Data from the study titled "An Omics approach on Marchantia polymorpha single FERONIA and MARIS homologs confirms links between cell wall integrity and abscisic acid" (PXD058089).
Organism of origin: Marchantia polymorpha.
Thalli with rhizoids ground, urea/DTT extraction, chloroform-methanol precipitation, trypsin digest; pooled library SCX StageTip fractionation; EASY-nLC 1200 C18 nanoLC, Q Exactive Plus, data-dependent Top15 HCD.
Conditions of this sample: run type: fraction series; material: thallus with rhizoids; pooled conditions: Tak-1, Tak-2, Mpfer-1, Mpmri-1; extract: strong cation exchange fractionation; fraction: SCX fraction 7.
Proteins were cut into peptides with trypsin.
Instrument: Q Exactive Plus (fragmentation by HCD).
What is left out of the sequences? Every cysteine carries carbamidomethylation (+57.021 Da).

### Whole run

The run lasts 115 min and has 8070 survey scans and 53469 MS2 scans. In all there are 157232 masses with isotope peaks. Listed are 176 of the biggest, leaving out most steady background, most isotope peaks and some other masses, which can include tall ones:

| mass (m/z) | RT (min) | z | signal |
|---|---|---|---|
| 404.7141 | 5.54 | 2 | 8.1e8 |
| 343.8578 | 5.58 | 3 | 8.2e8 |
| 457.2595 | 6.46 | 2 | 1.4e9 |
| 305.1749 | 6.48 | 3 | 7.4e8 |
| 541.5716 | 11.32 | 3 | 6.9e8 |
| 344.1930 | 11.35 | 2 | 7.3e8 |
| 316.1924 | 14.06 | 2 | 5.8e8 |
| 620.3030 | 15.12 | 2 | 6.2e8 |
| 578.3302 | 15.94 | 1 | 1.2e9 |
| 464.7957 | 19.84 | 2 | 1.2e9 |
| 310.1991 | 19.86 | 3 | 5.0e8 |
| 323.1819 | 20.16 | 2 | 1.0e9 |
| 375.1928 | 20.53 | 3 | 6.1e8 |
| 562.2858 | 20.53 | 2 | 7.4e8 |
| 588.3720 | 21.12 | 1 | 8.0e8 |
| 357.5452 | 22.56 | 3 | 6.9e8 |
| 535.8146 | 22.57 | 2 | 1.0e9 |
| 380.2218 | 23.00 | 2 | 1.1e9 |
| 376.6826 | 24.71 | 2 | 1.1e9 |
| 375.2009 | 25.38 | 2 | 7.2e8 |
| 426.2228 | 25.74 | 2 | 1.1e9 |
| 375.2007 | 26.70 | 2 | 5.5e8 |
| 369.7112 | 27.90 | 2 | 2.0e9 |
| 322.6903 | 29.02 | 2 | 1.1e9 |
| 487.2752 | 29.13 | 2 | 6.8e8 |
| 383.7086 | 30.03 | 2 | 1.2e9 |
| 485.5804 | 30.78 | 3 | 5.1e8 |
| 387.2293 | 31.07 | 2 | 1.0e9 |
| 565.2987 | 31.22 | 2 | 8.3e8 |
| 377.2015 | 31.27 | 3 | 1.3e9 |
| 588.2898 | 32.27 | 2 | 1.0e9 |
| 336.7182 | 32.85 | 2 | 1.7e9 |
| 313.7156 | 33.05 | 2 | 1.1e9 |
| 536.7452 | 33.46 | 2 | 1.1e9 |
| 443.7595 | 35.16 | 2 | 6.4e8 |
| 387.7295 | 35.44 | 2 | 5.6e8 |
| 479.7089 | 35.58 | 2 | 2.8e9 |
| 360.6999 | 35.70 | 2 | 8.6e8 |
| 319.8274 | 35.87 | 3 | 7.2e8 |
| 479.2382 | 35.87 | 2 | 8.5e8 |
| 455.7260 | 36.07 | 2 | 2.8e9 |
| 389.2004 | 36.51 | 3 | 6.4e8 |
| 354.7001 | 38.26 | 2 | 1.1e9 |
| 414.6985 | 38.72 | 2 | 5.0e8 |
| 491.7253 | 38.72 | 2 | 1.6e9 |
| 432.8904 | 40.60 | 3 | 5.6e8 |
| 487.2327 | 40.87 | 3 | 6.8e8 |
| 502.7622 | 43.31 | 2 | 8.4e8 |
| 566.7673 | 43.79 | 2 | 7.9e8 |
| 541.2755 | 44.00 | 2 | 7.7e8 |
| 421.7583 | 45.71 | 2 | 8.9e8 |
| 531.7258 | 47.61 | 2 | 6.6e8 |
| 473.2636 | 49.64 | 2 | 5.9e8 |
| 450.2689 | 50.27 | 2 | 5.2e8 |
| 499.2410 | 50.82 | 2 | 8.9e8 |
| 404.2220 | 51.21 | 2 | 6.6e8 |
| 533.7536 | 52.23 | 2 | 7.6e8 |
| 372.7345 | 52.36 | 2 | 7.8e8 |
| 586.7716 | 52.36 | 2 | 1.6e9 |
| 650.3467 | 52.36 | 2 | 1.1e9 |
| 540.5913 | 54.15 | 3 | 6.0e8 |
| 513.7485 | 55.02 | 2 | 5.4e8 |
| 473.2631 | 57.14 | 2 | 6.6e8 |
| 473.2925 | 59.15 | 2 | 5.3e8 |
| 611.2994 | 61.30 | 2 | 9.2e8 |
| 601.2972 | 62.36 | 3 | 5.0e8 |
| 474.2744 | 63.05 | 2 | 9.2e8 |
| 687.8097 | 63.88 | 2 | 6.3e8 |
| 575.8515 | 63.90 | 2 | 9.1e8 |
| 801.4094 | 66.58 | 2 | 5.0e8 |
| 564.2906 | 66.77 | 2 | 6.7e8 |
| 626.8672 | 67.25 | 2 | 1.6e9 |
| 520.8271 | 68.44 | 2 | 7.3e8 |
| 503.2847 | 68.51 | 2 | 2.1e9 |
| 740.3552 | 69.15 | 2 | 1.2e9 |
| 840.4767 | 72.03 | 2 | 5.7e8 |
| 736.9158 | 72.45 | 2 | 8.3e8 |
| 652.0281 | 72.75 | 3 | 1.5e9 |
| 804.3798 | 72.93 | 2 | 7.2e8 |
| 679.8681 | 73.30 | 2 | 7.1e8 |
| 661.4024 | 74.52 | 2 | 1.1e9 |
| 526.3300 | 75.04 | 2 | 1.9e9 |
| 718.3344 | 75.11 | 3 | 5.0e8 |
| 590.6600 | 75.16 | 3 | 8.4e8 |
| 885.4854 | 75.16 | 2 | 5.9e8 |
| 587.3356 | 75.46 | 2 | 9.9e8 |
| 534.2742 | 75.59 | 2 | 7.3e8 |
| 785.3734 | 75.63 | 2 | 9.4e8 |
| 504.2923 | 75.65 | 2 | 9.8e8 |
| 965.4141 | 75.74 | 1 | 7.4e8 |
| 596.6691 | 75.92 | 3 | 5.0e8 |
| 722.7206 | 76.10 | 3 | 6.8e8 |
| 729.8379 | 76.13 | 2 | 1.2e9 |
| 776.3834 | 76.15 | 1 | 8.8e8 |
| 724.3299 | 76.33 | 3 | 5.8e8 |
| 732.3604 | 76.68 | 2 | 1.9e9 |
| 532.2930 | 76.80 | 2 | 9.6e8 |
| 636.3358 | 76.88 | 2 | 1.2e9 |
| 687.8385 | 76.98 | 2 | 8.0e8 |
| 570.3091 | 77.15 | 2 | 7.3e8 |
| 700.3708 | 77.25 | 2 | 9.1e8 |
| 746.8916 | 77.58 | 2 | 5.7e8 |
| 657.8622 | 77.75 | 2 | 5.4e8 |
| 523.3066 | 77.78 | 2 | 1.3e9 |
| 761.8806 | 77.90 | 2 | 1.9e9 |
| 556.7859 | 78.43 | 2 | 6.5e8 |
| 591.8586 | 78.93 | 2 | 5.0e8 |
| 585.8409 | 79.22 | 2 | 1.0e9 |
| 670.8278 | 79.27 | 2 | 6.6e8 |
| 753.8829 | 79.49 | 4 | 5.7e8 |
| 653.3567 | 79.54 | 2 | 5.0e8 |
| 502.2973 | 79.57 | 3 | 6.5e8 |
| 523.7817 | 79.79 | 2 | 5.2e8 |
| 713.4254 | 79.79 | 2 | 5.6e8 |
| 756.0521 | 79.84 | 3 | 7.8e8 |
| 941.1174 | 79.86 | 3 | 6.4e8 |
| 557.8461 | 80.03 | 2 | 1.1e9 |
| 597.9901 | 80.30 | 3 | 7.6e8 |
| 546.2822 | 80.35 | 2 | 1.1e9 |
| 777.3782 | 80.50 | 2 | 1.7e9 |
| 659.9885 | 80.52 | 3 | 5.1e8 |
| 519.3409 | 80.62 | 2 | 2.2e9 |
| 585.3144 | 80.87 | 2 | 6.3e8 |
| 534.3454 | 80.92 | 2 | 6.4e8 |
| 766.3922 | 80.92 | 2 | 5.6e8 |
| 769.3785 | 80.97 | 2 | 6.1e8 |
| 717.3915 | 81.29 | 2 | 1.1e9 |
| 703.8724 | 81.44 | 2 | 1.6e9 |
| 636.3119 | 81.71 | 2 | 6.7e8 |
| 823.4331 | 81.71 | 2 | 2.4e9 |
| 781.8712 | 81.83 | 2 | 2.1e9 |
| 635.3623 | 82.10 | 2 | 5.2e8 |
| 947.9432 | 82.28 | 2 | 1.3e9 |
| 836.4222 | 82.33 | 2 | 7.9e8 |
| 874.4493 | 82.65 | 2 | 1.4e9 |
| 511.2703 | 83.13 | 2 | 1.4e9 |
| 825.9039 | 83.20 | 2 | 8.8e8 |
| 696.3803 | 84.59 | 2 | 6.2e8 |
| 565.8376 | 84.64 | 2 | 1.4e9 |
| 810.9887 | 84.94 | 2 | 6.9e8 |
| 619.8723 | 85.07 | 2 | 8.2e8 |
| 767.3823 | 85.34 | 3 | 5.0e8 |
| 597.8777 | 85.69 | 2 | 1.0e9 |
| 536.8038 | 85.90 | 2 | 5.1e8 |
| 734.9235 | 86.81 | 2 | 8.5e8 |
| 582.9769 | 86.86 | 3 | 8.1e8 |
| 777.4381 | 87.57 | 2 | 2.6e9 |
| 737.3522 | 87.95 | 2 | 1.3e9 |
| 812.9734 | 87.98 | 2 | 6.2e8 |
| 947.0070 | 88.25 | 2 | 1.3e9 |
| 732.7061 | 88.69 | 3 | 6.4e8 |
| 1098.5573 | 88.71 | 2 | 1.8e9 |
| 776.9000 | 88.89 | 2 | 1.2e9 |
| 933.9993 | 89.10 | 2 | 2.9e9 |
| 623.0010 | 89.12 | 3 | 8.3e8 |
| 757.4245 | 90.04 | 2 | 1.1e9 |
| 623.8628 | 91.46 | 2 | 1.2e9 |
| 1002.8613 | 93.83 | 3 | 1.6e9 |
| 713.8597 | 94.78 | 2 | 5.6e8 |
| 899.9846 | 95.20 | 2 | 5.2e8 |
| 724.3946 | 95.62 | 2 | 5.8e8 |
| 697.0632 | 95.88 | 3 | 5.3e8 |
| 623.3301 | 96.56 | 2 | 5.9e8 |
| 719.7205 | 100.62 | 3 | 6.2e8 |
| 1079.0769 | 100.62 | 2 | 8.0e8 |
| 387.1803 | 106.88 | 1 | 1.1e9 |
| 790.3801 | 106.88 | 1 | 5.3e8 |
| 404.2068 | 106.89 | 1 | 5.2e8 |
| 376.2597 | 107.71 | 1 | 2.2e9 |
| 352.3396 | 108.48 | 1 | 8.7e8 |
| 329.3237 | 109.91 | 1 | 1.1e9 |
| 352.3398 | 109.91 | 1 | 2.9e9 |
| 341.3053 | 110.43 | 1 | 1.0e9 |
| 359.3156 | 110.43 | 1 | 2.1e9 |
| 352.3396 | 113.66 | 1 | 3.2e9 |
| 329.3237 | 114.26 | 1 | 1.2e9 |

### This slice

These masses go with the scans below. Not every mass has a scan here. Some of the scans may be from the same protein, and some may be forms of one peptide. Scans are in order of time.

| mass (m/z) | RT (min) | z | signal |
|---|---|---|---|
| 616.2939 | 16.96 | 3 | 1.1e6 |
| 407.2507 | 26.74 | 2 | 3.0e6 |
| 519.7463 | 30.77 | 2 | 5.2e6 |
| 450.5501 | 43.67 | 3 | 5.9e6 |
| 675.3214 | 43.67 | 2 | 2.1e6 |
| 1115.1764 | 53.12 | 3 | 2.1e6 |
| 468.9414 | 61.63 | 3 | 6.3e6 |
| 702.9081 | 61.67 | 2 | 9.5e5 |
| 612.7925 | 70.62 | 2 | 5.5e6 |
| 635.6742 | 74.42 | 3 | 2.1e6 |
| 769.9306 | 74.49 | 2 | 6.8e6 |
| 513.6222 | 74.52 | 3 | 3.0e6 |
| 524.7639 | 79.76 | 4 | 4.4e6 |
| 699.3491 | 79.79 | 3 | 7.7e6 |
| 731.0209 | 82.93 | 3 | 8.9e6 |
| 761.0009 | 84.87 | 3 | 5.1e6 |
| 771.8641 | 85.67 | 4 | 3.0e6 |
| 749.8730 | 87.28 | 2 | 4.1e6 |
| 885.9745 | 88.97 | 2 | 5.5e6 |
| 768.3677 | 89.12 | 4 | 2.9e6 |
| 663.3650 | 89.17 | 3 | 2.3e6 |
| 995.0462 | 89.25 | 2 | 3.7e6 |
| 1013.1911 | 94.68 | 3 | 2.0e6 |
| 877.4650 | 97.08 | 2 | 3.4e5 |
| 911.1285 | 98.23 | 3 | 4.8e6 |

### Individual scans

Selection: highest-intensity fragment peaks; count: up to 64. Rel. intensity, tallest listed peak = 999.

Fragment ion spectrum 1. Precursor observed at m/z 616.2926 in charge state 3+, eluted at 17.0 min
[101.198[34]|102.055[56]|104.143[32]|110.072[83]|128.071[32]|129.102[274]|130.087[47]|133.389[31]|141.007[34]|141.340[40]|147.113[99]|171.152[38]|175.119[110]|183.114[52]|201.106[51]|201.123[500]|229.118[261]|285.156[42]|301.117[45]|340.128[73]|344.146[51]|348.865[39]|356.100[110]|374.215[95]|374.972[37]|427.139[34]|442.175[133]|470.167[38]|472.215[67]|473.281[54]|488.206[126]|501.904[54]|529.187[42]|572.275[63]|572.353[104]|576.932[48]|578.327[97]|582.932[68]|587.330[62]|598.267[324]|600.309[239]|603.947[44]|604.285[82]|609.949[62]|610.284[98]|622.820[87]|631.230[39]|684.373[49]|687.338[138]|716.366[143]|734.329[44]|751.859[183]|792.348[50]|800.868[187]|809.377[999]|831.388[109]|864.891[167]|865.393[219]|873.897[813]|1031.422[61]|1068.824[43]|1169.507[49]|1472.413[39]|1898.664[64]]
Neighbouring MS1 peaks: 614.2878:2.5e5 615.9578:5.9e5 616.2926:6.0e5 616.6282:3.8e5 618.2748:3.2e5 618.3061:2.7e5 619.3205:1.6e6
Peak identities:
y1 175.119
y3 374.215
y4 473.281
y5 587.330
y6 716.366
y7 831.388
y10^2 622.820
y11^2 687.338
y12^2 751.859
y13^2 809.377
y14^2 873.897
y14^3 582.932
b2 229.118
b3 344.146
b13^2 800.868
y14-H2O^2 864.891
y14-NH3^2 865.393
b13-NH3^2 792.348
a2 201.123
p-H2O^3 609.949
p-NH3^3 610.284
Imm-E 102.055
Proposed sequence: VEDEEREKDENVQAR via the M+1 peak (firm, 99%)

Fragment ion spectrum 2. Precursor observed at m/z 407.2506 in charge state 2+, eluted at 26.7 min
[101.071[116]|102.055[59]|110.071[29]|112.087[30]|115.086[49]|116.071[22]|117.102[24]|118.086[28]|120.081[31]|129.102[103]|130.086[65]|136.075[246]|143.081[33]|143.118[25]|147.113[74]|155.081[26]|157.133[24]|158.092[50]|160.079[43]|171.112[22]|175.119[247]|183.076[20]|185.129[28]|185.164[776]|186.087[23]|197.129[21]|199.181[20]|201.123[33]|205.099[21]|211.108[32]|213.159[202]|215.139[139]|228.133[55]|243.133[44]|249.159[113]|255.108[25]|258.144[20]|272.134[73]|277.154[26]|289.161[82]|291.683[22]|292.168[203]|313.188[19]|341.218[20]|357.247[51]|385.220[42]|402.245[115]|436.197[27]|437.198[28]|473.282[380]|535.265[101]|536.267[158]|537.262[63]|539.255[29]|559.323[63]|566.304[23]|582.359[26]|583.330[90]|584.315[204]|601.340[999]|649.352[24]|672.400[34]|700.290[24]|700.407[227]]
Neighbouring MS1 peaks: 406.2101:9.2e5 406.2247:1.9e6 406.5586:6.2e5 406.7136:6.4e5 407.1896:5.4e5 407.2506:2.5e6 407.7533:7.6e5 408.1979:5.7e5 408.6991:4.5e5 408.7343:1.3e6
Peak identities:
y1 175.119
y2 289.161
y3 402.245
y4 473.282
y5 601.340
y6 700.407
b2 213.159
b3 341.218
y1-NH3 158.092
y2-NH3 272.134
y3-NH3 385.220
y5-NH3 584.315
a2 185.164
AL-CO internal 157.133
AL internal 185.129
VQ internal 228.133
QAL internal 313.188
Imm-Q 101.071
Imm-R-NH3 112.087
Proposed sequence: IVQALNR (firm, 99%)

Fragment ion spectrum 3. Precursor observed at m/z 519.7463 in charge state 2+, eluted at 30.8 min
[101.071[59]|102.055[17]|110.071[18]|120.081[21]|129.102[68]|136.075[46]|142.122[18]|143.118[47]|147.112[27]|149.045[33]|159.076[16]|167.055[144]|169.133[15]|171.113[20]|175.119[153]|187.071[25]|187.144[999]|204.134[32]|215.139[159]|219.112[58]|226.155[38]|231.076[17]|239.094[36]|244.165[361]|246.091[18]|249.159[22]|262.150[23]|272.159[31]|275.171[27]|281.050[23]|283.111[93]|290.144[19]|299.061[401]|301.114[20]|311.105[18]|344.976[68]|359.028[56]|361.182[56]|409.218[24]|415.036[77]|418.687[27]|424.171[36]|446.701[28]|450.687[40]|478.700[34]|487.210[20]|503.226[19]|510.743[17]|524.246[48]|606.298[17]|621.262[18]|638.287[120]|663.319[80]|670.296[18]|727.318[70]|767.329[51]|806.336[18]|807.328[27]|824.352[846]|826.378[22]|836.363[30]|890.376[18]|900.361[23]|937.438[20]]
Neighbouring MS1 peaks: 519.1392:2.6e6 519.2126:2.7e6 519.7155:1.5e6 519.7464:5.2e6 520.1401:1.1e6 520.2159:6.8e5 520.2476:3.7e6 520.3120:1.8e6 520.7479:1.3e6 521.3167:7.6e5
Peak identities:
y1 175.119
y2 290.144
y3 361.182
y4 524.246
y5 638.287
y6 767.329
y7 824.352
y8 937.438
b2 215.139
b3 272.159
y5-NH3 621.262
y7-H2O 806.336
y7-NH3 807.328
a2 187.144
a3 244.165
p-H2O^2 510.743
LG-CO internal 143.118
GE-CO internal 159.076
LG internal 171.113
GE internal 187.071
GEN internal 301.114
Imm-E 102.055
Imm-Y 136.075
Proposed sequence: TLGENYADR (firm, 99%)

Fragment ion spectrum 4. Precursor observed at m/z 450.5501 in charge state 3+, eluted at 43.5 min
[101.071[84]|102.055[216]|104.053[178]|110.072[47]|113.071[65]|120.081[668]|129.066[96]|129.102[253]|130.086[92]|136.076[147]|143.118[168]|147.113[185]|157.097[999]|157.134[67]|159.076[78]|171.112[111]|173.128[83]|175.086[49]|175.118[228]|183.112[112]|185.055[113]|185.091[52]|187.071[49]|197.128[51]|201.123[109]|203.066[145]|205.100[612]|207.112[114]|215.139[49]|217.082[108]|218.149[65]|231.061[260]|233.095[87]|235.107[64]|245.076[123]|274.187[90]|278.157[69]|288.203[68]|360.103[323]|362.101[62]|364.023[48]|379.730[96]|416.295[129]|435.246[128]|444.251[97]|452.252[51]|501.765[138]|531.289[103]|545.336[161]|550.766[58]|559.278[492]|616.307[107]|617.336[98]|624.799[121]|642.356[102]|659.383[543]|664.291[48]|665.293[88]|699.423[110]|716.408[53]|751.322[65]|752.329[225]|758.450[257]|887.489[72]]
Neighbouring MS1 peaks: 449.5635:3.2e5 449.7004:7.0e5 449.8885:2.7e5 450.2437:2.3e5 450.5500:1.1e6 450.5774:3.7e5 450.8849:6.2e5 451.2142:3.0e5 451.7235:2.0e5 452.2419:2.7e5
Peak identities:
y1 147.113
y3 416.295
y4 545.336
y5 659.383
y6 758.450
y6^2 379.730
y7 887.489
y7^2 444.251
y8^2 501.765
y9^2 559.278
y10^2 624.799
b2 233.095
y1-H2O 129.102
y1-NH3 130.086
y5-NH3 642.356
y7-H2O^2 435.246
y9-NH3^2 550.766
a2 205.100
DDE internal 360.103
MDD internal 362.101
Imm-E 102.055
Imm-M 104.053
Proposed sequence: TMDDEVNELRK (firm, 99%)

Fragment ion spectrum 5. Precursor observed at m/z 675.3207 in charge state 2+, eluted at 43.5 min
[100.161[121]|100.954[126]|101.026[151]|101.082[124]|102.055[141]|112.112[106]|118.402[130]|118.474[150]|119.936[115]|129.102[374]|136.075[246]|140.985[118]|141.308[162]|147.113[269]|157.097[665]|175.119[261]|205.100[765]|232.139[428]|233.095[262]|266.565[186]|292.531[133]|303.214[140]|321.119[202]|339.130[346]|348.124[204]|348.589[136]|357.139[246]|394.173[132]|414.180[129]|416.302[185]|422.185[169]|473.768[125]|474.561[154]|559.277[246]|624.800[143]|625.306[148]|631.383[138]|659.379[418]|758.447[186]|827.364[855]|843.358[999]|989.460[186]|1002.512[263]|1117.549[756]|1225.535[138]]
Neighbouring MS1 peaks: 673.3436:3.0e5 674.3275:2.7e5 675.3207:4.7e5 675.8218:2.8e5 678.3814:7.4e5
Same neutral mass as scan 4, in a different charge state and at about the same time. Shared peaks include that scan's b2, y1, y3, y5, y6, y9^2 and y10^2.
Peak identities:
y1 147.113
y2 303.214
y3 416.302
y5 659.379
y6 758.447
y8 1002.512
y9 1117.549
y9^2 559.277
y10^2 624.800
b2 233.095
b3 348.124
y1-H2O 129.102
a2 205.100
Imm-E 102.055
y10^2 M+1 625.306
Proposed sequence: TMDDEVNELRK (firm, 99%)

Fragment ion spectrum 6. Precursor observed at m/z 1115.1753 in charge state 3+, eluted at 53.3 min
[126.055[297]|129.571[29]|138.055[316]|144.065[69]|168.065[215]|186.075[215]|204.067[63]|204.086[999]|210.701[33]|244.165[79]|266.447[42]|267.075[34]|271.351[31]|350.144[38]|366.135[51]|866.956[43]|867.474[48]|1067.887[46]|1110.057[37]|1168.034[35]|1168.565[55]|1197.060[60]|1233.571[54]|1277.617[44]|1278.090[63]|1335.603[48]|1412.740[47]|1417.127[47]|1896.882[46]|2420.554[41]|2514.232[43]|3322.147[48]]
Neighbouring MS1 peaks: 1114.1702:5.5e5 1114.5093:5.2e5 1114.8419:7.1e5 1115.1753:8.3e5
Peak identities: no ion series assigned
Proposed sequence: none found

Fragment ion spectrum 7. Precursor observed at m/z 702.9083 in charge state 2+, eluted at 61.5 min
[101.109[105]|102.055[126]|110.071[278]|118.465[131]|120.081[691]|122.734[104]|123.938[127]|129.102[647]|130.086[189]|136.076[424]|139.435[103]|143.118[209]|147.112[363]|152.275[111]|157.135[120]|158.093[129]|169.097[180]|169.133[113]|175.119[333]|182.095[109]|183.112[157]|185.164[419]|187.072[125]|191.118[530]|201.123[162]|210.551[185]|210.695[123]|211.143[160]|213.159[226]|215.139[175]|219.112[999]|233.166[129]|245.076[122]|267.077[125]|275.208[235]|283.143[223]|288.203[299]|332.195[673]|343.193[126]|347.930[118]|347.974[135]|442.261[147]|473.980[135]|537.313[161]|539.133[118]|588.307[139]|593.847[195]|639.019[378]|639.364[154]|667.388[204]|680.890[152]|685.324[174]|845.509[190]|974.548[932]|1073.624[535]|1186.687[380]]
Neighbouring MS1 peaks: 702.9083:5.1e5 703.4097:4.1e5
Peak identities:
y1 147.112
y2 275.208
y7 845.509
y8 974.548
y9 1073.624
y9^2 537.313
y10 1186.687
y10^2 593.847
y11^2 667.388
b2 219.112
b3 332.195
y1-H2O 129.102
y1-NH3 130.086
a2 191.118
LV-CO internal 185.164
LV internal 213.159
TI internal 215.139
Imm-E 102.055
Imm-F 120.081
Proposed sequence: AFLVEEQTIVKK (firm, 99%)

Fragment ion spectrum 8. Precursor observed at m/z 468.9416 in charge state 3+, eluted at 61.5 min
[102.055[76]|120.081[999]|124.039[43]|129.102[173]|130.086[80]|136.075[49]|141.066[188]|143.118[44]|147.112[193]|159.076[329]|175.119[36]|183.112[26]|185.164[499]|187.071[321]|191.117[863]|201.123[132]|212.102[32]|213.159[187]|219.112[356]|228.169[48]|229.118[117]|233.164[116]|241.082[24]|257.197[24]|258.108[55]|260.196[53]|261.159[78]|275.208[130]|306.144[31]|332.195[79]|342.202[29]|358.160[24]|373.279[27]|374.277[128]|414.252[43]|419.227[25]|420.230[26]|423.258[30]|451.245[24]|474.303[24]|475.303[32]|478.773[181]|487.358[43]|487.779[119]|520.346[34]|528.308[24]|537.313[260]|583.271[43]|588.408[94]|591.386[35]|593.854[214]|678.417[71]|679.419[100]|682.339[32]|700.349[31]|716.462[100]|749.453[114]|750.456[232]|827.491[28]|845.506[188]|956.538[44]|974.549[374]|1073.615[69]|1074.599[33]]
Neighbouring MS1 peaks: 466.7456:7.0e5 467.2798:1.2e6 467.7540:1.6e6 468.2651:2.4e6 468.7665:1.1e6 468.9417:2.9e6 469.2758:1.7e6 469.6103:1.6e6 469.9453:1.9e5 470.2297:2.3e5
The same neutral mass as scan 7, in a different charge state and at about the same time. Shared peaks include scan 7's b3, y1, y2, y7, y8, y9, y9^2 and y10^2.
Peak identities:
y1 147.112
y2 275.208
y3 374.277
y4 487.358
y5 588.408
y6 716.462
y7 845.506
y7^2 423.258
y8 974.549
y8^2 487.779
y9 1073.615
y9^2 537.313
y10^2 593.854
b2 219.112
b3 332.195
y1-H2O 129.102
y1-NH3 130.086
y2-H2O 257.197
y7-H2O 827.491
y7-H2O^2 414.252
y8-H2O 956.538
y8-H2O^2 478.773
y9-H2O^2 528.308
a2 191.117
LV-CO internal 185.164
VE-CO internal 201.123
LV internal 213.159
VK internal 228.169
VE internal 229.118
FL-CO internal 233.164
EQ internal 258.108
FL internal 261.159
LVE internal 342.202
VEE internal 358.160
Imm-E 102.055
Imm-F 120.081
Proposed sequence: AFLVEEQTIVKK (firm, 99%)

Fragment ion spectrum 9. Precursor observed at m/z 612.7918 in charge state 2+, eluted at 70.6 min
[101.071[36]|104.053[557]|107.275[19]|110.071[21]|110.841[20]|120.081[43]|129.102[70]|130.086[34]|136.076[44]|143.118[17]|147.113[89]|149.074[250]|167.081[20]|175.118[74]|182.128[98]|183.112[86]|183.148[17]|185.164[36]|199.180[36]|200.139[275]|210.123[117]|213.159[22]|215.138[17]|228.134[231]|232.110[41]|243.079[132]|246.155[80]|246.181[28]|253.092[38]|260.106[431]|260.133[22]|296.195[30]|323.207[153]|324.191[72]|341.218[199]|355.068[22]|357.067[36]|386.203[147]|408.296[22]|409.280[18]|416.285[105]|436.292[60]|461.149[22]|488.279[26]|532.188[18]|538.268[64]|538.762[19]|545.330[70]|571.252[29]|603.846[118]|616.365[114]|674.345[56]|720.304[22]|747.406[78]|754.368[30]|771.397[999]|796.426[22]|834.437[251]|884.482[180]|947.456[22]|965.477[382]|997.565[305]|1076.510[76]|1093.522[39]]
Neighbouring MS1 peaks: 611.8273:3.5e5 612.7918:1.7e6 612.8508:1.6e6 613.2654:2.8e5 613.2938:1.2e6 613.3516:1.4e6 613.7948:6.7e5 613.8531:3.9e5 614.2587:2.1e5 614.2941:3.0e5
Peak identities:
y1 147.113
y2 246.181
y4 416.285
y5 545.330
y6 616.365
y7 747.406
y8 834.437
y9 965.477
b2 260.106
y1-H2O 129.102
y1-NH3 130.086
y10-NH3 1076.510
y10-H2O^2 538.268
y10-NH3^2 538.762
b2-NH3 243.079
b4-NH3 461.149
a2 232.110
Imm-Q 101.071
Imm-M 104.053
Proposed sequence: MQMSMAEGLVK (firm, 99%)
Further peaks fit a co-eluting peptide: QVIIPGELEAR (2+), giving y1 175.118, b2 228.134, y2 246.155, b3 341.218, y4 488.279, y6 674.345, y7 771.397, y8 884.482, y9 997.565

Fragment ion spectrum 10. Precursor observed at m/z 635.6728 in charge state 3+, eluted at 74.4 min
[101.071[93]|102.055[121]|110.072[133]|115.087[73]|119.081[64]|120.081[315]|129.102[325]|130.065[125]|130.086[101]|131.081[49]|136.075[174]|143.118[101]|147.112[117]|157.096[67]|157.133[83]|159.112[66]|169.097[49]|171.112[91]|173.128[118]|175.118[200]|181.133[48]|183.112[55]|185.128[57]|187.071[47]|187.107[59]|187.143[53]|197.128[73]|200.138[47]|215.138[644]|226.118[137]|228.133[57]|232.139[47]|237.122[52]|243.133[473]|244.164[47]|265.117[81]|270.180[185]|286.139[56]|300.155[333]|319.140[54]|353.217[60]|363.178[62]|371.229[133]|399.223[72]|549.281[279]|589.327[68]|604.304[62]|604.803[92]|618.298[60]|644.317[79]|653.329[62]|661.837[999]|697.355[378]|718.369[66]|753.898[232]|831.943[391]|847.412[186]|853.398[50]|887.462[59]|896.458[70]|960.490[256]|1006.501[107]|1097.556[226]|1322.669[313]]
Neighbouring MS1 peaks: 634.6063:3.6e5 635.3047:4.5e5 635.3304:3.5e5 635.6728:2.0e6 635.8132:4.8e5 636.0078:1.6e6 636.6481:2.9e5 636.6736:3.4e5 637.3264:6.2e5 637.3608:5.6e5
Peak identities:
y1 175.118
y5 589.327
y6 718.369
y7 847.412
y8 960.490
y9 1097.556
y9^2 549.281
y11 1322.669
y11^2 661.837
y12^2 697.355
y13^2 753.898
y15^2 831.943
y16^2 896.458
b2 243.133
b3 300.155
b4 399.223
y10-H2O^2 604.304
y10-NH3^2 604.803
y11-NH3^2 653.329
y16-H2O^2 887.462
a2 215.138
a4 371.229
GV-CO internal 129.102
GV internal 157.096
LA-CO internal 157.133
AP internal 169.097
LA internal 185.128
EG internal 187.071
PQ internal 226.118
GVL internal 270.180
EGV internal 286.139
PQH internal 363.178
Imm-Q 101.071
Imm-E 102.055
Imm-H 110.072
Proposed sequence: LEGVLAPQHLEETELAR (firm, 99%)

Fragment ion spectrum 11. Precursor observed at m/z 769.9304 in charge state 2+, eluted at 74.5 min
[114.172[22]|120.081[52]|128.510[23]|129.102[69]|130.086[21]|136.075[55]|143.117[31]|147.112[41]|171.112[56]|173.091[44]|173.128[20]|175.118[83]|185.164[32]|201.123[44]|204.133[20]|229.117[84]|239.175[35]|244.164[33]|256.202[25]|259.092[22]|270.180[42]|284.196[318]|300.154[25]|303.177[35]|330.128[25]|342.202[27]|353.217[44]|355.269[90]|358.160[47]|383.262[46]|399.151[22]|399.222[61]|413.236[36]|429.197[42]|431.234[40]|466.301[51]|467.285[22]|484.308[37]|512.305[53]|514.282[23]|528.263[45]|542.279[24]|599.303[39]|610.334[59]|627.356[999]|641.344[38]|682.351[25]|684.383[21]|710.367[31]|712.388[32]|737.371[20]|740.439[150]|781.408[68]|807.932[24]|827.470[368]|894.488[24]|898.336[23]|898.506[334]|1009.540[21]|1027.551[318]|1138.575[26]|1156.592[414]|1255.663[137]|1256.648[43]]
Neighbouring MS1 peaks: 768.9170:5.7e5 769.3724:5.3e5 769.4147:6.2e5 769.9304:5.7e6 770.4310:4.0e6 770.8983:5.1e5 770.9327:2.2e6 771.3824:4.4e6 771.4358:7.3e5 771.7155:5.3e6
Peak identities:
y1 175.118
y2 303.177
y3 431.234
y5 627.356
y6 740.439
y7 827.470
y8 898.506
y9 1027.551
y9^2 514.282
y10 1156.592
y11 1255.663
b2 171.112
b3 284.196
b4 383.262
b5 512.305
b6 641.344
b7 712.388
y5-NH3 610.334
y10-H2O 1138.575
b8-H2O 781.408
b9-H2O 894.488
a2 143.117
a3 256.202
a4 355.269
a5 484.308
SI-CO internal 173.128
SI internal 201.123
VE internal 229.117
EE internal 259.092
GIV internal 270.180
EEA internal 330.128
IVE internal 342.202
VEE internal 358.160
GIVE internal 399.222
VEEA internal 429.197
Proposed sequence: LGIVEEASIPVQQR (firm, 99%)

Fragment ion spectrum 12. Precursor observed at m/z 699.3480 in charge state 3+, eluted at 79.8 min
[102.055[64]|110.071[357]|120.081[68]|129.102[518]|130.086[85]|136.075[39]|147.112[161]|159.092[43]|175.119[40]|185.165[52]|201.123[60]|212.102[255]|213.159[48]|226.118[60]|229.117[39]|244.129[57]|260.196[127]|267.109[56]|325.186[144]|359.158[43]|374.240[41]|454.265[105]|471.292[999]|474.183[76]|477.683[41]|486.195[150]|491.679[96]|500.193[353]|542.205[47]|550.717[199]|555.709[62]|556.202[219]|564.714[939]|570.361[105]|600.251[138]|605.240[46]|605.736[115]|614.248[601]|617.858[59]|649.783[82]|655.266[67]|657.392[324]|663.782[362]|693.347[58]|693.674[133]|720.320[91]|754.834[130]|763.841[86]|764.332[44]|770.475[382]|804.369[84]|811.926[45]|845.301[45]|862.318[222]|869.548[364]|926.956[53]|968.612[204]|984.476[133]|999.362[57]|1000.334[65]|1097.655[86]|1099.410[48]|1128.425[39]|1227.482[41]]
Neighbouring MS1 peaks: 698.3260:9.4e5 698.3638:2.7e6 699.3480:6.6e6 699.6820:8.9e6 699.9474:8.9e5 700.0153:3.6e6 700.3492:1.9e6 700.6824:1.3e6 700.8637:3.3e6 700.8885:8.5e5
Peak identities:
y1 147.112
y2 260.196
y3 374.240
y4 471.292
y5 570.361
y6 657.392
y7 770.475
y8 869.548
y9 968.612
y10 1097.655
y11^2 617.858
y14^2 811.926
y16^2 926.956
y17^2 984.476
b2 244.129
b3 359.158
b4 474.183
b7 862.318
b8^2 500.193
b9 1128.425
b9^2 564.714
b10 1227.482
b10^2 614.248
b11^2 663.782
b12^2 720.320
b13^2 763.841
y1-H2O 129.102
y1-NH3 130.086
y4-NH3 454.265
b2-H2O 226.118
b7-NH3 845.301
b8-NH3^2 491.679
b9-H2O^2 555.709
b9-NH3^2 556.202
b10-H2O^2 605.240
b10-NH3^2 605.736
b11-NH3^2 655.266
b13-H2O^2 754.834
b14-H2O^2 804.369
p-H2O^3 693.347
p-NH3^3 693.674
VI-CO internal 185.165
IS internal 201.123
PN internal 212.102
VI internal 213.159
EV internal 229.117
HE internal 267.109
PNL internal 325.186
Imm-E 102.055
Imm-H 110.071
Imm-W 159.092
Proposed sequence: KDDDSWDHEVVISVPNLK (firm, 99%)

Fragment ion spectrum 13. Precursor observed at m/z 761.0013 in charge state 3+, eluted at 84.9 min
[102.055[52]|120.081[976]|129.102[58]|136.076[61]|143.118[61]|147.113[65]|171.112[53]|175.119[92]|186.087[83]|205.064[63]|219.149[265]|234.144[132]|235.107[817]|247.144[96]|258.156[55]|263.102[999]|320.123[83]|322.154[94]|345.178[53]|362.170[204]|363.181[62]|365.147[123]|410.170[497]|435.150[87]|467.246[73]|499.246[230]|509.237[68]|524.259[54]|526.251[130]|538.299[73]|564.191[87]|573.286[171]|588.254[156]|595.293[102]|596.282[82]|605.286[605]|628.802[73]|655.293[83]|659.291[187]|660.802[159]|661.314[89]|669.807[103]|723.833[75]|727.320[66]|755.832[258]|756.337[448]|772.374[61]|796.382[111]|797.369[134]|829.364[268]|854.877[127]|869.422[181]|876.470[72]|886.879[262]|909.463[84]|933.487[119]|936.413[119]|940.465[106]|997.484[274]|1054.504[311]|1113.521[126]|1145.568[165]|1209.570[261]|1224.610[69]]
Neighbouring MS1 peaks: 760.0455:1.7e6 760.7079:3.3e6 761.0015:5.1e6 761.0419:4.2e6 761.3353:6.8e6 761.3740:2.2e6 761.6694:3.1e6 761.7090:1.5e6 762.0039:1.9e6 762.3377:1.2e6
Peak identities:
y1 175.119
y2 322.154
y4 588.254
y5 659.291
y6 772.374
y8 940.465
y9 997.484
y9^2 499.246
y11 1209.570
y11^2 605.286
y12^2 669.807
y13^2 727.320
y14^2 755.832
y15^2 829.364
y16^2 886.879
y17^2 936.413
b2 263.102
b3 410.170
b4 509.237
y2-CH4SO 258.156
y4-CH4SO 524.259
y5-CH4SO 595.293
y8-CH4SO 876.470
y9-CH4SO 933.487
y9-CH4SO^2 467.246
y11-CH4SO 1145.568
y11-CH4SO^2 573.286
y11-H2O^2 596.282
y12-H2O^2 660.802
y14-CH4SO^2 723.833
y15-CH4SO^2 797.369
y16-CH4SO^2 854.877
a2 235.107
FV-CO internal 219.149
FV internal 247.144
DFG internal 320.123
FVD internal 362.170
DFGD internal 435.150
Imm-E 102.055
Imm-F 120.081
Proposed sequence: DFFVDFGDEPDGPALAHEM(+15.99)R (firm, 99%)
Further peaks fit a co-eluting peptide: LGPNGVEEIM(+15.99)GLGQITEYESK (3+), giving y1 147.113, b2 171.112, y2 234.144, y4 526.251, b6 538.299, y5 655.293, y6 756.337, b8 796.382, y7 869.422, b9 909.463, y9 1054.504, b11 1113.521, y11 1224.610

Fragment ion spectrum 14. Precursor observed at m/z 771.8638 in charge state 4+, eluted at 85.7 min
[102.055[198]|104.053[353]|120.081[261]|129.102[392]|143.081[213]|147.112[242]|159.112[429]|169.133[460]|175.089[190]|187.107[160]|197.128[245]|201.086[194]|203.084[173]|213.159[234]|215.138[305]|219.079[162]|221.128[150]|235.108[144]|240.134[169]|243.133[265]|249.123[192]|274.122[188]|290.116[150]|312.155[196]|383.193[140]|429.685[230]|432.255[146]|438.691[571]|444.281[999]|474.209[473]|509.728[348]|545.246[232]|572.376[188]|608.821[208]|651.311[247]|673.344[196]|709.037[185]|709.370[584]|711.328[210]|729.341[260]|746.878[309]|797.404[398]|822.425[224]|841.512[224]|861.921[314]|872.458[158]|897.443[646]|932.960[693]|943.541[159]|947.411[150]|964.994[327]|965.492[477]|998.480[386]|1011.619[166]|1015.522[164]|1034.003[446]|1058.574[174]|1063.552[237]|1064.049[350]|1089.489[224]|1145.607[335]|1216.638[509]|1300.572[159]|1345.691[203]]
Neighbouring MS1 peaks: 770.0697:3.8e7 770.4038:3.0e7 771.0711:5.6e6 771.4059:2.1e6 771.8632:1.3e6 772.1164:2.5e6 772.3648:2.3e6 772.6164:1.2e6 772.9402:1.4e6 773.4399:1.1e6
Peak identities:
y1 147.112
y4 444.281
y5 572.376
y8 943.541
y9 1058.574
y10 1145.607
y11 1216.638
y11^2 608.821
y12 1345.691
y12^2 673.344
y13^2 746.878
y14^2 797.404
y15^2 861.921
y16^2 897.443
y17^2 932.960
y18^2 998.480
y19^2 1034.003
b7 729.341
b8^2 438.691
b9 947.411
b9^2 474.209
b10^2 509.728
b11 1089.489
b11^2 545.246
y1-H2O 129.102
b2-H2O 240.134
b7-H2O 711.328
b8-H2O^2 429.685
a1 102.055
AA internal 143.081
AM-CO internal 175.089
EA internal 201.086
AM internal 203.084
EL-CO internal 215.138
AM(+15.99) internal 219.079
TF-CO internal 221.128
EL internal 243.133
TF internal 249.123
AAM internal 274.122
AAM(+15.99) internal 290.116
Imm-M 104.053
Imm-F 120.081
Proposed sequence: EKEEAAAM(+15.99)AAAMAAETFEASDEELKPSIK (firm, 99%)

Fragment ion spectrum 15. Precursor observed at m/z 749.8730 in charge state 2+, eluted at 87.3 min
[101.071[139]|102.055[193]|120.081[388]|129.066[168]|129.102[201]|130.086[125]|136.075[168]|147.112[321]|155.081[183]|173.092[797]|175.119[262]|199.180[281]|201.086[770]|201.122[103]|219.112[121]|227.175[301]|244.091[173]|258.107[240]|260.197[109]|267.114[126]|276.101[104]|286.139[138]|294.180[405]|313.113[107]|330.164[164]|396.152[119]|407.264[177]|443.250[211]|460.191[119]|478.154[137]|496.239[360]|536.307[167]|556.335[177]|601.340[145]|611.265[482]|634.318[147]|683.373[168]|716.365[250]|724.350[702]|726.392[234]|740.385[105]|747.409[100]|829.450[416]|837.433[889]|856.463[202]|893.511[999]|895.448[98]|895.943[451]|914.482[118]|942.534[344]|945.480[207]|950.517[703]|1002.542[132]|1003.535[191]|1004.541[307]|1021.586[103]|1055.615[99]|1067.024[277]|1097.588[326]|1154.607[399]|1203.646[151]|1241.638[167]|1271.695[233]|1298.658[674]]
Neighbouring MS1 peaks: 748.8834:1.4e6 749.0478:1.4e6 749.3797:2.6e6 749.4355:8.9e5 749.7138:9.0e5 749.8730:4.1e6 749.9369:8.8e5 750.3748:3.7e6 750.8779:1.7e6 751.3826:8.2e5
Peak identities:
y1 147.112
y2 294.180
y4 496.239
y5 611.265
y6 724.350
y7 837.433
y8 950.517
y9 1097.588
y10 1154.607
y11 1241.638
y12 1298.658
b2 201.086
b3 258.107
y1-H2O 129.102
y1-NH3 130.086
a2 173.092
LL-CO internal 199.180
LL internal 227.175
Imm-E 102.055
Imm-F 120.081
Proposed sequence: AEGSGFLLLDSDFK (firm, 99%)

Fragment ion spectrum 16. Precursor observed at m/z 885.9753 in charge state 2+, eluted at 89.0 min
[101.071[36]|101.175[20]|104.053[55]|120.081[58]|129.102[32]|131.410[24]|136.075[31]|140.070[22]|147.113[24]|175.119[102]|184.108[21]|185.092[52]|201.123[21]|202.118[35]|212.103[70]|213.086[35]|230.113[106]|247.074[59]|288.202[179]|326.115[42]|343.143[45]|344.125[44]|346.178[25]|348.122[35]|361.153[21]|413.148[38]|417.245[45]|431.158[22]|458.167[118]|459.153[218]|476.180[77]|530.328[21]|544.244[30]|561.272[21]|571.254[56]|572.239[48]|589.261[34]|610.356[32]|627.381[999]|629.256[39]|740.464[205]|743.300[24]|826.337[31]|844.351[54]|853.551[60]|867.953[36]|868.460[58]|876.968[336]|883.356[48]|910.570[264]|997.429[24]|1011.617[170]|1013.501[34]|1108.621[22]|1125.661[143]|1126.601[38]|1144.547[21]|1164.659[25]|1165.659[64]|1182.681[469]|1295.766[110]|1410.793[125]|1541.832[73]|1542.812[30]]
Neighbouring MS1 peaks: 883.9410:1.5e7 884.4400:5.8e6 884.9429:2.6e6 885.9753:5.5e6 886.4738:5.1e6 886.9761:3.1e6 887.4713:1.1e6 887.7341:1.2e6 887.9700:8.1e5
Peak identities:
y1 175.119
y2 288.202
y3 417.245
y4 530.328
y5 627.381
y6 740.464
y7 853.551
y8 910.570
y9 1011.617
y10 1125.661
y11 1182.681
y12 1295.766
y13 1410.793
y14 1541.832
b2 230.113
b3 361.153
b4 476.180
b5 589.261
y5-NH3 610.356
y11-NH3 1165.659
b2-H2O 212.103
b2-NH3 213.086
b3-H2O 343.143
b3-NH3 344.125
b4-H2O 458.167
b4-NH3 459.153
b5-H2O 571.254
b5-NH3 572.239
b6-NH3 629.256
b7-NH3 743.300
b8-NH3 844.351
a1 101.071
a2 202.118
a5 561.272
p-H2O^2 876.968
MD internal 247.074
TMD internal 348.122
Imm-M 104.053
Proposed sequence: QTMDLGNTGLIPLEIR (firm, 99%)

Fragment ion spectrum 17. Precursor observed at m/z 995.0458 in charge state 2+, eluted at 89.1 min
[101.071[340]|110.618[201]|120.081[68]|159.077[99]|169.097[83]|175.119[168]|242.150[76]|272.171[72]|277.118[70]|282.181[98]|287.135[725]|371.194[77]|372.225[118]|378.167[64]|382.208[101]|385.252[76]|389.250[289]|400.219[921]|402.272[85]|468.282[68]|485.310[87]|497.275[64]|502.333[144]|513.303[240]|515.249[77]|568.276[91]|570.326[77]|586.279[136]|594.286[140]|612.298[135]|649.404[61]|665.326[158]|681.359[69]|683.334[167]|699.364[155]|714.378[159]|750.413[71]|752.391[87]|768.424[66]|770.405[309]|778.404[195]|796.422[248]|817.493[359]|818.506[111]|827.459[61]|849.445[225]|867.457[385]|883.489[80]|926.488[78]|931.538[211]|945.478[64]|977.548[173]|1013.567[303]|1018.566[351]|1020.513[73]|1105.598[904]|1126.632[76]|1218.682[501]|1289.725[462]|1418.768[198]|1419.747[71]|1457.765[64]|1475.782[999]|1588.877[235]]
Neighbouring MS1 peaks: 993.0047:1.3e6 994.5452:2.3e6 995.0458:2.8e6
Peak identities:
y1 175.119
y3 389.250
y4 502.333
y5 649.404
y7 817.493
y8 931.538
y9 1018.566
y10 1105.598
y11 1218.682
y12 1289.725
y13 1418.768
y14 1475.782
y15 1588.877
b2 159.077
b3 287.135
b4 400.219
b5 513.303
b6 570.326
b7 699.364
b8 770.405
b9 883.489
y3-NH3 372.225
y4-NH3 485.310
y14-H2O 1457.765
b4-H2O 382.208
b7-H2O 681.359
b8-H2O 752.391
PA internal 169.097
QL internal 242.150
IGEA internal 371.194
Imm-Q 101.071
Imm-F 120.081
Proposed sequence: SAQLIGEAISSNPAFITLR via the M+1 peak (firm, 99%)

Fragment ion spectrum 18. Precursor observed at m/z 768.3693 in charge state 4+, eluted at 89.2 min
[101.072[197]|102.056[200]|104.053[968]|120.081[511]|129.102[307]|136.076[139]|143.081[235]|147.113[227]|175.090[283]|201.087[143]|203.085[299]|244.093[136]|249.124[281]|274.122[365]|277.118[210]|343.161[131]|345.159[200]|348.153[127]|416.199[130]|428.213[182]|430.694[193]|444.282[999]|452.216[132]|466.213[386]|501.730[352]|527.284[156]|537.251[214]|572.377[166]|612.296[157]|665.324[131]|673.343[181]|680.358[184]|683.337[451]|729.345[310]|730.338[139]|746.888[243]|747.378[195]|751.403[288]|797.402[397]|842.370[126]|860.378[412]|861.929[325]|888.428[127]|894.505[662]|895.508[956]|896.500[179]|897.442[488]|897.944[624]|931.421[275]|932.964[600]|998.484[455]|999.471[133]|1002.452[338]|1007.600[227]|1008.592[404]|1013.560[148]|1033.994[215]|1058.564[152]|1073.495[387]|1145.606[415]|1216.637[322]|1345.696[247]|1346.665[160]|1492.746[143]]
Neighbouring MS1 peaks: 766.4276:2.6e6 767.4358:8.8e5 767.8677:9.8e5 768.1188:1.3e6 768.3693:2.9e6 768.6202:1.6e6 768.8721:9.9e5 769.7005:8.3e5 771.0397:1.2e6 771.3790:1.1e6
Peak identities:
y1 147.113
y4 444.282
y5 572.377
y9 1058.564
y10 1145.606
y11 1216.637
y12 1345.696
y12^2 673.343
y13 1492.746
y13^2 746.888
y14^2 797.402
y15^2 861.929
y16^2 897.442
y17^2 932.964
y18^2 998.484
y19^2 1033.994
b7 729.345
b8 860.378
b8^2 430.694
b9 931.421
b9^2 466.213
b10 1002.452
b10^2 501.730
b11 1073.495
b11^2 537.251
y1-H2O 129.102
y16-H2O^2 888.428
b8-H2O 842.370
a1 102.056
AA internal 143.081
AM-CO internal 175.090
EA internal 201.087
AM internal 203.085
TF internal 249.124
AAM internal 274.122
FE internal 277.118
EAAA internal 343.161
AAAM internal 345.159
FEA internal 348.153
Imm-M 104.053
Imm-F 120.081
y16^2 M+1 897.944
Proposed sequence: EKEEAAAMAAAMAAETFEASDEELKPSIK via the M+2 peak (firm, 99%)

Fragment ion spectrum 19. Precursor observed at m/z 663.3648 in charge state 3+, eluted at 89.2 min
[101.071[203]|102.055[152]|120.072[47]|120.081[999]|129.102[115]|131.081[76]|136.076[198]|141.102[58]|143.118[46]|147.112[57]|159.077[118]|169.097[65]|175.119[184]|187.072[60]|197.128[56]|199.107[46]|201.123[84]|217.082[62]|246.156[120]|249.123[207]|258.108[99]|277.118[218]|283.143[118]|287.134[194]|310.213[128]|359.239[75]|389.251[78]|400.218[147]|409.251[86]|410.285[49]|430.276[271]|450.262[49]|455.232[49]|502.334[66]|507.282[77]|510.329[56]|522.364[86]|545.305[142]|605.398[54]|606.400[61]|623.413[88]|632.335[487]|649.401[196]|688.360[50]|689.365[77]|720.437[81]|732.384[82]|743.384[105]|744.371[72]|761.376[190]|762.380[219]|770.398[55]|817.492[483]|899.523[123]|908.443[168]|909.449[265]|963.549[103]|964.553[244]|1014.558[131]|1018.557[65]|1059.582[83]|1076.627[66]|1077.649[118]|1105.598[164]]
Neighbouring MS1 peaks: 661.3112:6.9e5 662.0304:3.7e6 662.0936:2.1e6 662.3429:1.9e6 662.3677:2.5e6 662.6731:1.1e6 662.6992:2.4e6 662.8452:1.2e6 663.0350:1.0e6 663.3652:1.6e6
Peak identities:
y1 175.119
y3 389.251
y4 502.334
y5 649.401
y6 720.437
y7 817.492
y7^2 409.251
y9 1018.557
y10 1105.598
b2 159.077
b3 287.134
b4 400.218
b8 770.398
a2 131.081
GEA internal 258.108
Imm-Q 101.071
Imm-E 102.055
Imm-F 120.081
Proposed sequence: SAQLIGEAISSNPAFITLR (firm, 99%)

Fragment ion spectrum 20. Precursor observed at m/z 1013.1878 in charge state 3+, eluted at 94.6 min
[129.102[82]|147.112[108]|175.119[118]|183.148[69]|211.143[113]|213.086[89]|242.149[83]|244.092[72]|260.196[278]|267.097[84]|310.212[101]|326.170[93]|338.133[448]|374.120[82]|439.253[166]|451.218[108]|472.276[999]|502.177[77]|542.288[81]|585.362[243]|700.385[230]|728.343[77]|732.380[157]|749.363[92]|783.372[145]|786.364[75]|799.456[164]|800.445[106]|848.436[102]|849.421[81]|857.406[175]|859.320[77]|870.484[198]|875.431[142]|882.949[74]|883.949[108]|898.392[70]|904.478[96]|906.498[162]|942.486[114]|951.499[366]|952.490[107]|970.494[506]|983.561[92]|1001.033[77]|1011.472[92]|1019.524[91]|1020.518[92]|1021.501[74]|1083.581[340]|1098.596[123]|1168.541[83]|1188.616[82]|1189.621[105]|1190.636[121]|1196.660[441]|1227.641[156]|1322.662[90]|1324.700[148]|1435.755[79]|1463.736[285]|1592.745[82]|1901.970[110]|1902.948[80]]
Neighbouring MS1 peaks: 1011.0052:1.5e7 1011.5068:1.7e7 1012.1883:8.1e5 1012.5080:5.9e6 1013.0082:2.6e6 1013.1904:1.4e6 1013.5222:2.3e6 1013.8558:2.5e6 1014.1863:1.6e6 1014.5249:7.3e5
Peak identities:
y1 147.112
y2 260.196
y4 472.276
y5 585.362
y6 700.385
y7 799.456
y8 870.484
y9 983.561
y10 1098.596
y11 1227.641
b7 786.364
b8 857.406
b9 970.494
b10 1083.581
b10^2 542.288
b11 1196.660
b12 1324.700
b15^2 849.421
y1-H2O 129.102
y15-H2O^2 848.436
b9-H2O 952.490
IP-CO internal 183.148
IP internal 211.143
PD internal 213.086
IQ internal 242.149
NE internal 244.092
DIP internal 326.170
DEE internal 374.120
IPDL internal 439.253
QDEE internal 502.177
Proposed sequence: TAVDRNEAILIQDEELEDLAVDIPDLK (firm, 99%)

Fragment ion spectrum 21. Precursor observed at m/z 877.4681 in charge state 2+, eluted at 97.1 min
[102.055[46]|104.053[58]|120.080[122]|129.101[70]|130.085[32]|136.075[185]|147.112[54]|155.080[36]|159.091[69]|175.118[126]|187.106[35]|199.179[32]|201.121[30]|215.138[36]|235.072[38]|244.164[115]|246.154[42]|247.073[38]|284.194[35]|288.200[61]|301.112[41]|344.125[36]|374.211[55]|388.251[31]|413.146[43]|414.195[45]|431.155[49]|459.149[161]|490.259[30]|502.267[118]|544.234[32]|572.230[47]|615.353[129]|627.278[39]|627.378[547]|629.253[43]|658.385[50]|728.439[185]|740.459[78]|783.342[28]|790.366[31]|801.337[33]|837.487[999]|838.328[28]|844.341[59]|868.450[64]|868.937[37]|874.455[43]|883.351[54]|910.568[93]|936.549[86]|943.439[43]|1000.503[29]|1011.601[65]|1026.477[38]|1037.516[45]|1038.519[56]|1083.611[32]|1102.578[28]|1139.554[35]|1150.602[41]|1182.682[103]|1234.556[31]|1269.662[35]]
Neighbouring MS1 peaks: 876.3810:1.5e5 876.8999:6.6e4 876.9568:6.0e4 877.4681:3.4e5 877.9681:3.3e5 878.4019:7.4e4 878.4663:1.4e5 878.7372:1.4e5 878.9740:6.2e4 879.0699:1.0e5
Relative to scan 16, the neutral mass is about 17.01 Da lighter. Recurring here: that scan's y1, y2, y5, y6, y8, y9 and y11.
Peak identities:
y1 175.118
y2 288.200
y5 627.378
y6 740.459
y8 910.568
y9 1011.601
y11 1182.682
b3 344.125
b4 459.149
b5 572.230
b6 629.253
b8 844.341
b9-H2O 883.351
a4 431.155
p-H2O^2 868.450
p-NH3^2 868.937
GLI internal 284.194
Imm-E 102.055
Imm-M 104.053
Proposed sequence: (-17.03)-QTMDLGNTGLIPLEIR (good, 90%)

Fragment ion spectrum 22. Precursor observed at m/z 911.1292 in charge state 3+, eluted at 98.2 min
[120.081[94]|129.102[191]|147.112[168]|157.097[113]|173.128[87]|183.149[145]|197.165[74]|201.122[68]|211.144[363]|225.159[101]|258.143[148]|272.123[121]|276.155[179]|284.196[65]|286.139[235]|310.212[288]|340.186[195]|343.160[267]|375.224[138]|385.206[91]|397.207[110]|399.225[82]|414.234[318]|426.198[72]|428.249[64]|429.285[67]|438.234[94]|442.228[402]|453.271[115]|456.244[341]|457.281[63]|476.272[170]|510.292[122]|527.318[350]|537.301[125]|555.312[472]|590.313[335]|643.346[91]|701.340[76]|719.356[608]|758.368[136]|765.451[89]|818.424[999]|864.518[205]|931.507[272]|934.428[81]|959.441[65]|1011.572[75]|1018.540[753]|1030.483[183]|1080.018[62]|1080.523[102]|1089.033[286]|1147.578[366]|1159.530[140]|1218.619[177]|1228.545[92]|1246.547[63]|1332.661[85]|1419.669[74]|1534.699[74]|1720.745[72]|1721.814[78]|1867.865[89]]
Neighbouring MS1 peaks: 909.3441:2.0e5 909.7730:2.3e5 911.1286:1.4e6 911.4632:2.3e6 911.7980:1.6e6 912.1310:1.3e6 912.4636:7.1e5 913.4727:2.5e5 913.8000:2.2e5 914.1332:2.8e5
Peak identities:
y1 147.112
y2 276.155
y3 375.224
y4 476.272
y5 590.313
y6 719.356
y7 818.424
y8 931.507
y9 1018.540
y10 1147.578
y11 1218.619
y12 1332.661
y17 1867.865
y17^2 934.428
y20^2 1089.033
b2 157.097
b3 272.123
b5 442.228
b6 555.312
b8 765.451
b9 864.518
y2-H2O 258.143
y6-H2O 701.340
y20-H2O^2 1080.018
y20-NH3^2 1080.523
b6-H2O 537.301
a2 129.102
a5 414.234
a6 527.318
SI-CO internal 173.128
LP-CO internal 183.149
SI internal 201.122
LP internal 211.144
GLL internal 284.196
DGL internal 286.139
PLV internal 310.212
VEN internal 343.160
VDGL internal 385.206
DGLL internal 399.225
IVEN internal 456.244
PLVF internal 457.281
PLVFGE internal 643.346
Imm-F 120.081
Proposed sequence: GVDGLLPLVFGEDSNAESIVENTVEK (firm, 99%)

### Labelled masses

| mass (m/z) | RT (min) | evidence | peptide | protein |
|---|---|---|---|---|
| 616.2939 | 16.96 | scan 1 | VEDEEREKDENVQAR via the M+1 peak | Letm1 RBD domain-containing protein (A0A176VCH6) |
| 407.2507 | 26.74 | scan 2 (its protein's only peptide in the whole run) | IVQALNR | Peroxidase (A0A176WBG1) (rests on one peptide) |
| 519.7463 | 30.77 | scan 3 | TLGENYADR | Prohibitin (A0AAF6ANM8) |
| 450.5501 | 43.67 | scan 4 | TMDDEVNELRK | Letm1 RBD domain-containing protein (A0A176VCH6) |
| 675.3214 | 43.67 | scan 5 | TMDDEVNELRK | Letm1 RBD domain-containing protein (A0A176VCH6) |
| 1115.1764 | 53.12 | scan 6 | unknown | - |
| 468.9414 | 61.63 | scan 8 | AFLVEEQTIVKK | 60S ribosomal protein L34 (A0A176WNY9) |
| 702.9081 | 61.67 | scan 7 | AFLVEEQTIVKK | 60S ribosomal protein L34 (A0A176WNY9) |
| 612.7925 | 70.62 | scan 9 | MQMSMAEGLVK | Letm1 RBD domain-containing protein (A0A176VCH6) |
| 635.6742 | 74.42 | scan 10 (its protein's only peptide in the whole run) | LEGVLAPQHLEETELAR | TFIID subunit TAF5 NTD2 domain-containing protein (A0AAF6BZP4) (rests on one peptide) |
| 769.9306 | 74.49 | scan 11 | LGIVEEASIPVQQR | Letm1 RBD domain-containing protein (A0A176VCH6) |
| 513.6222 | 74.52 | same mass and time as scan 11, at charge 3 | LGIVEEASIPVQQR | Letm1 RBD domain-containing protein (A0A176VCH6) |
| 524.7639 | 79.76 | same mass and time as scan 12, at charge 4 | KDDDSWDHEVVISVPNLK | Methanethiol oxidase (A0A176VE88) |
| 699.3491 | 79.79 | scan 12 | KDDDSWDHEVVISVPNLK | Methanethiol oxidase (A0A176VE88) |
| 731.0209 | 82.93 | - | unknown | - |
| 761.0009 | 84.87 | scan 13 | DFFVDFGDEPDGPALAHEM(+15.99)R | Methanethiol oxidase (A0A176VE88) |
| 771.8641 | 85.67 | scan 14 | EKEEAAAM(+15.99)AAAMAAETFEASDEELKPSIK | Letm1 RBD domain-containing protein (A0A176VCH6) |
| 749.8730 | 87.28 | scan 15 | AEGSGFLLLDSDFK | Methanethiol oxidase (A0A176VE88) |
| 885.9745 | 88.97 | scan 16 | QTMDLGNTGLIPLEIR | Methanethiol oxidase (A0A176VE88) |
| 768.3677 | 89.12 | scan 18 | EKEEAAAMAAAMAAETFEASDEELKPSIK via the M+2 peak | Letm1 RBD domain-containing protein (A0A176VCH6) |
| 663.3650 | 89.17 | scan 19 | SAQLIGEAISSNPAFITLR | Prohibitin (A0AAF6ANM8) |
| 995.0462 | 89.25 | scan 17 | SAQLIGEAISSNPAFITLR via the M+1 peak | Prohibitin (A0AAF6ANM8) |
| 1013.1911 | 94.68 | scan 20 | TAVDRNEAILIQDEELEDLAVDIPDLK | Letm1 RBD domain-containing protein (A0A176VCH6) |
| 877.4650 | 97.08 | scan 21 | (-17.03)-QTMDLGNTGLIPLEIR | Methanethiol oxidase (A0A176VE88) |
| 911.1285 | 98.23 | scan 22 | GVDGLLPLVFGEDSNAESIVENTVEK | Letm1 RBD domain-containing protein (A0A176VCH6) |

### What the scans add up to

- Scans 1, 4, 5, 9, 11, 14, 18, 20 and 22: 7 peptides of Letm1 RBD domain-containing protein (AXG93_1923s1750, A0A176VCH6). These scans cover residues 299-324, 353-367, 500-510, 564-590, 593-617 and 731-759 of its 877 residues.
- Scans 3, 17 and 19: 2 peptides of Prohibitin (Mp_1g10410, A0AAF6ANM8). These scans cover residues 120-128 and 231-249 of its 320 residues.
- Scans 12, 13, 15, 16 and 21: 4 peptides of Methanethiol oxidase (AXG93_4101s1030, A0A176VE88). These scans cover residues 176-189, 257-272, 298-315 and 459-478 of its 490 residues.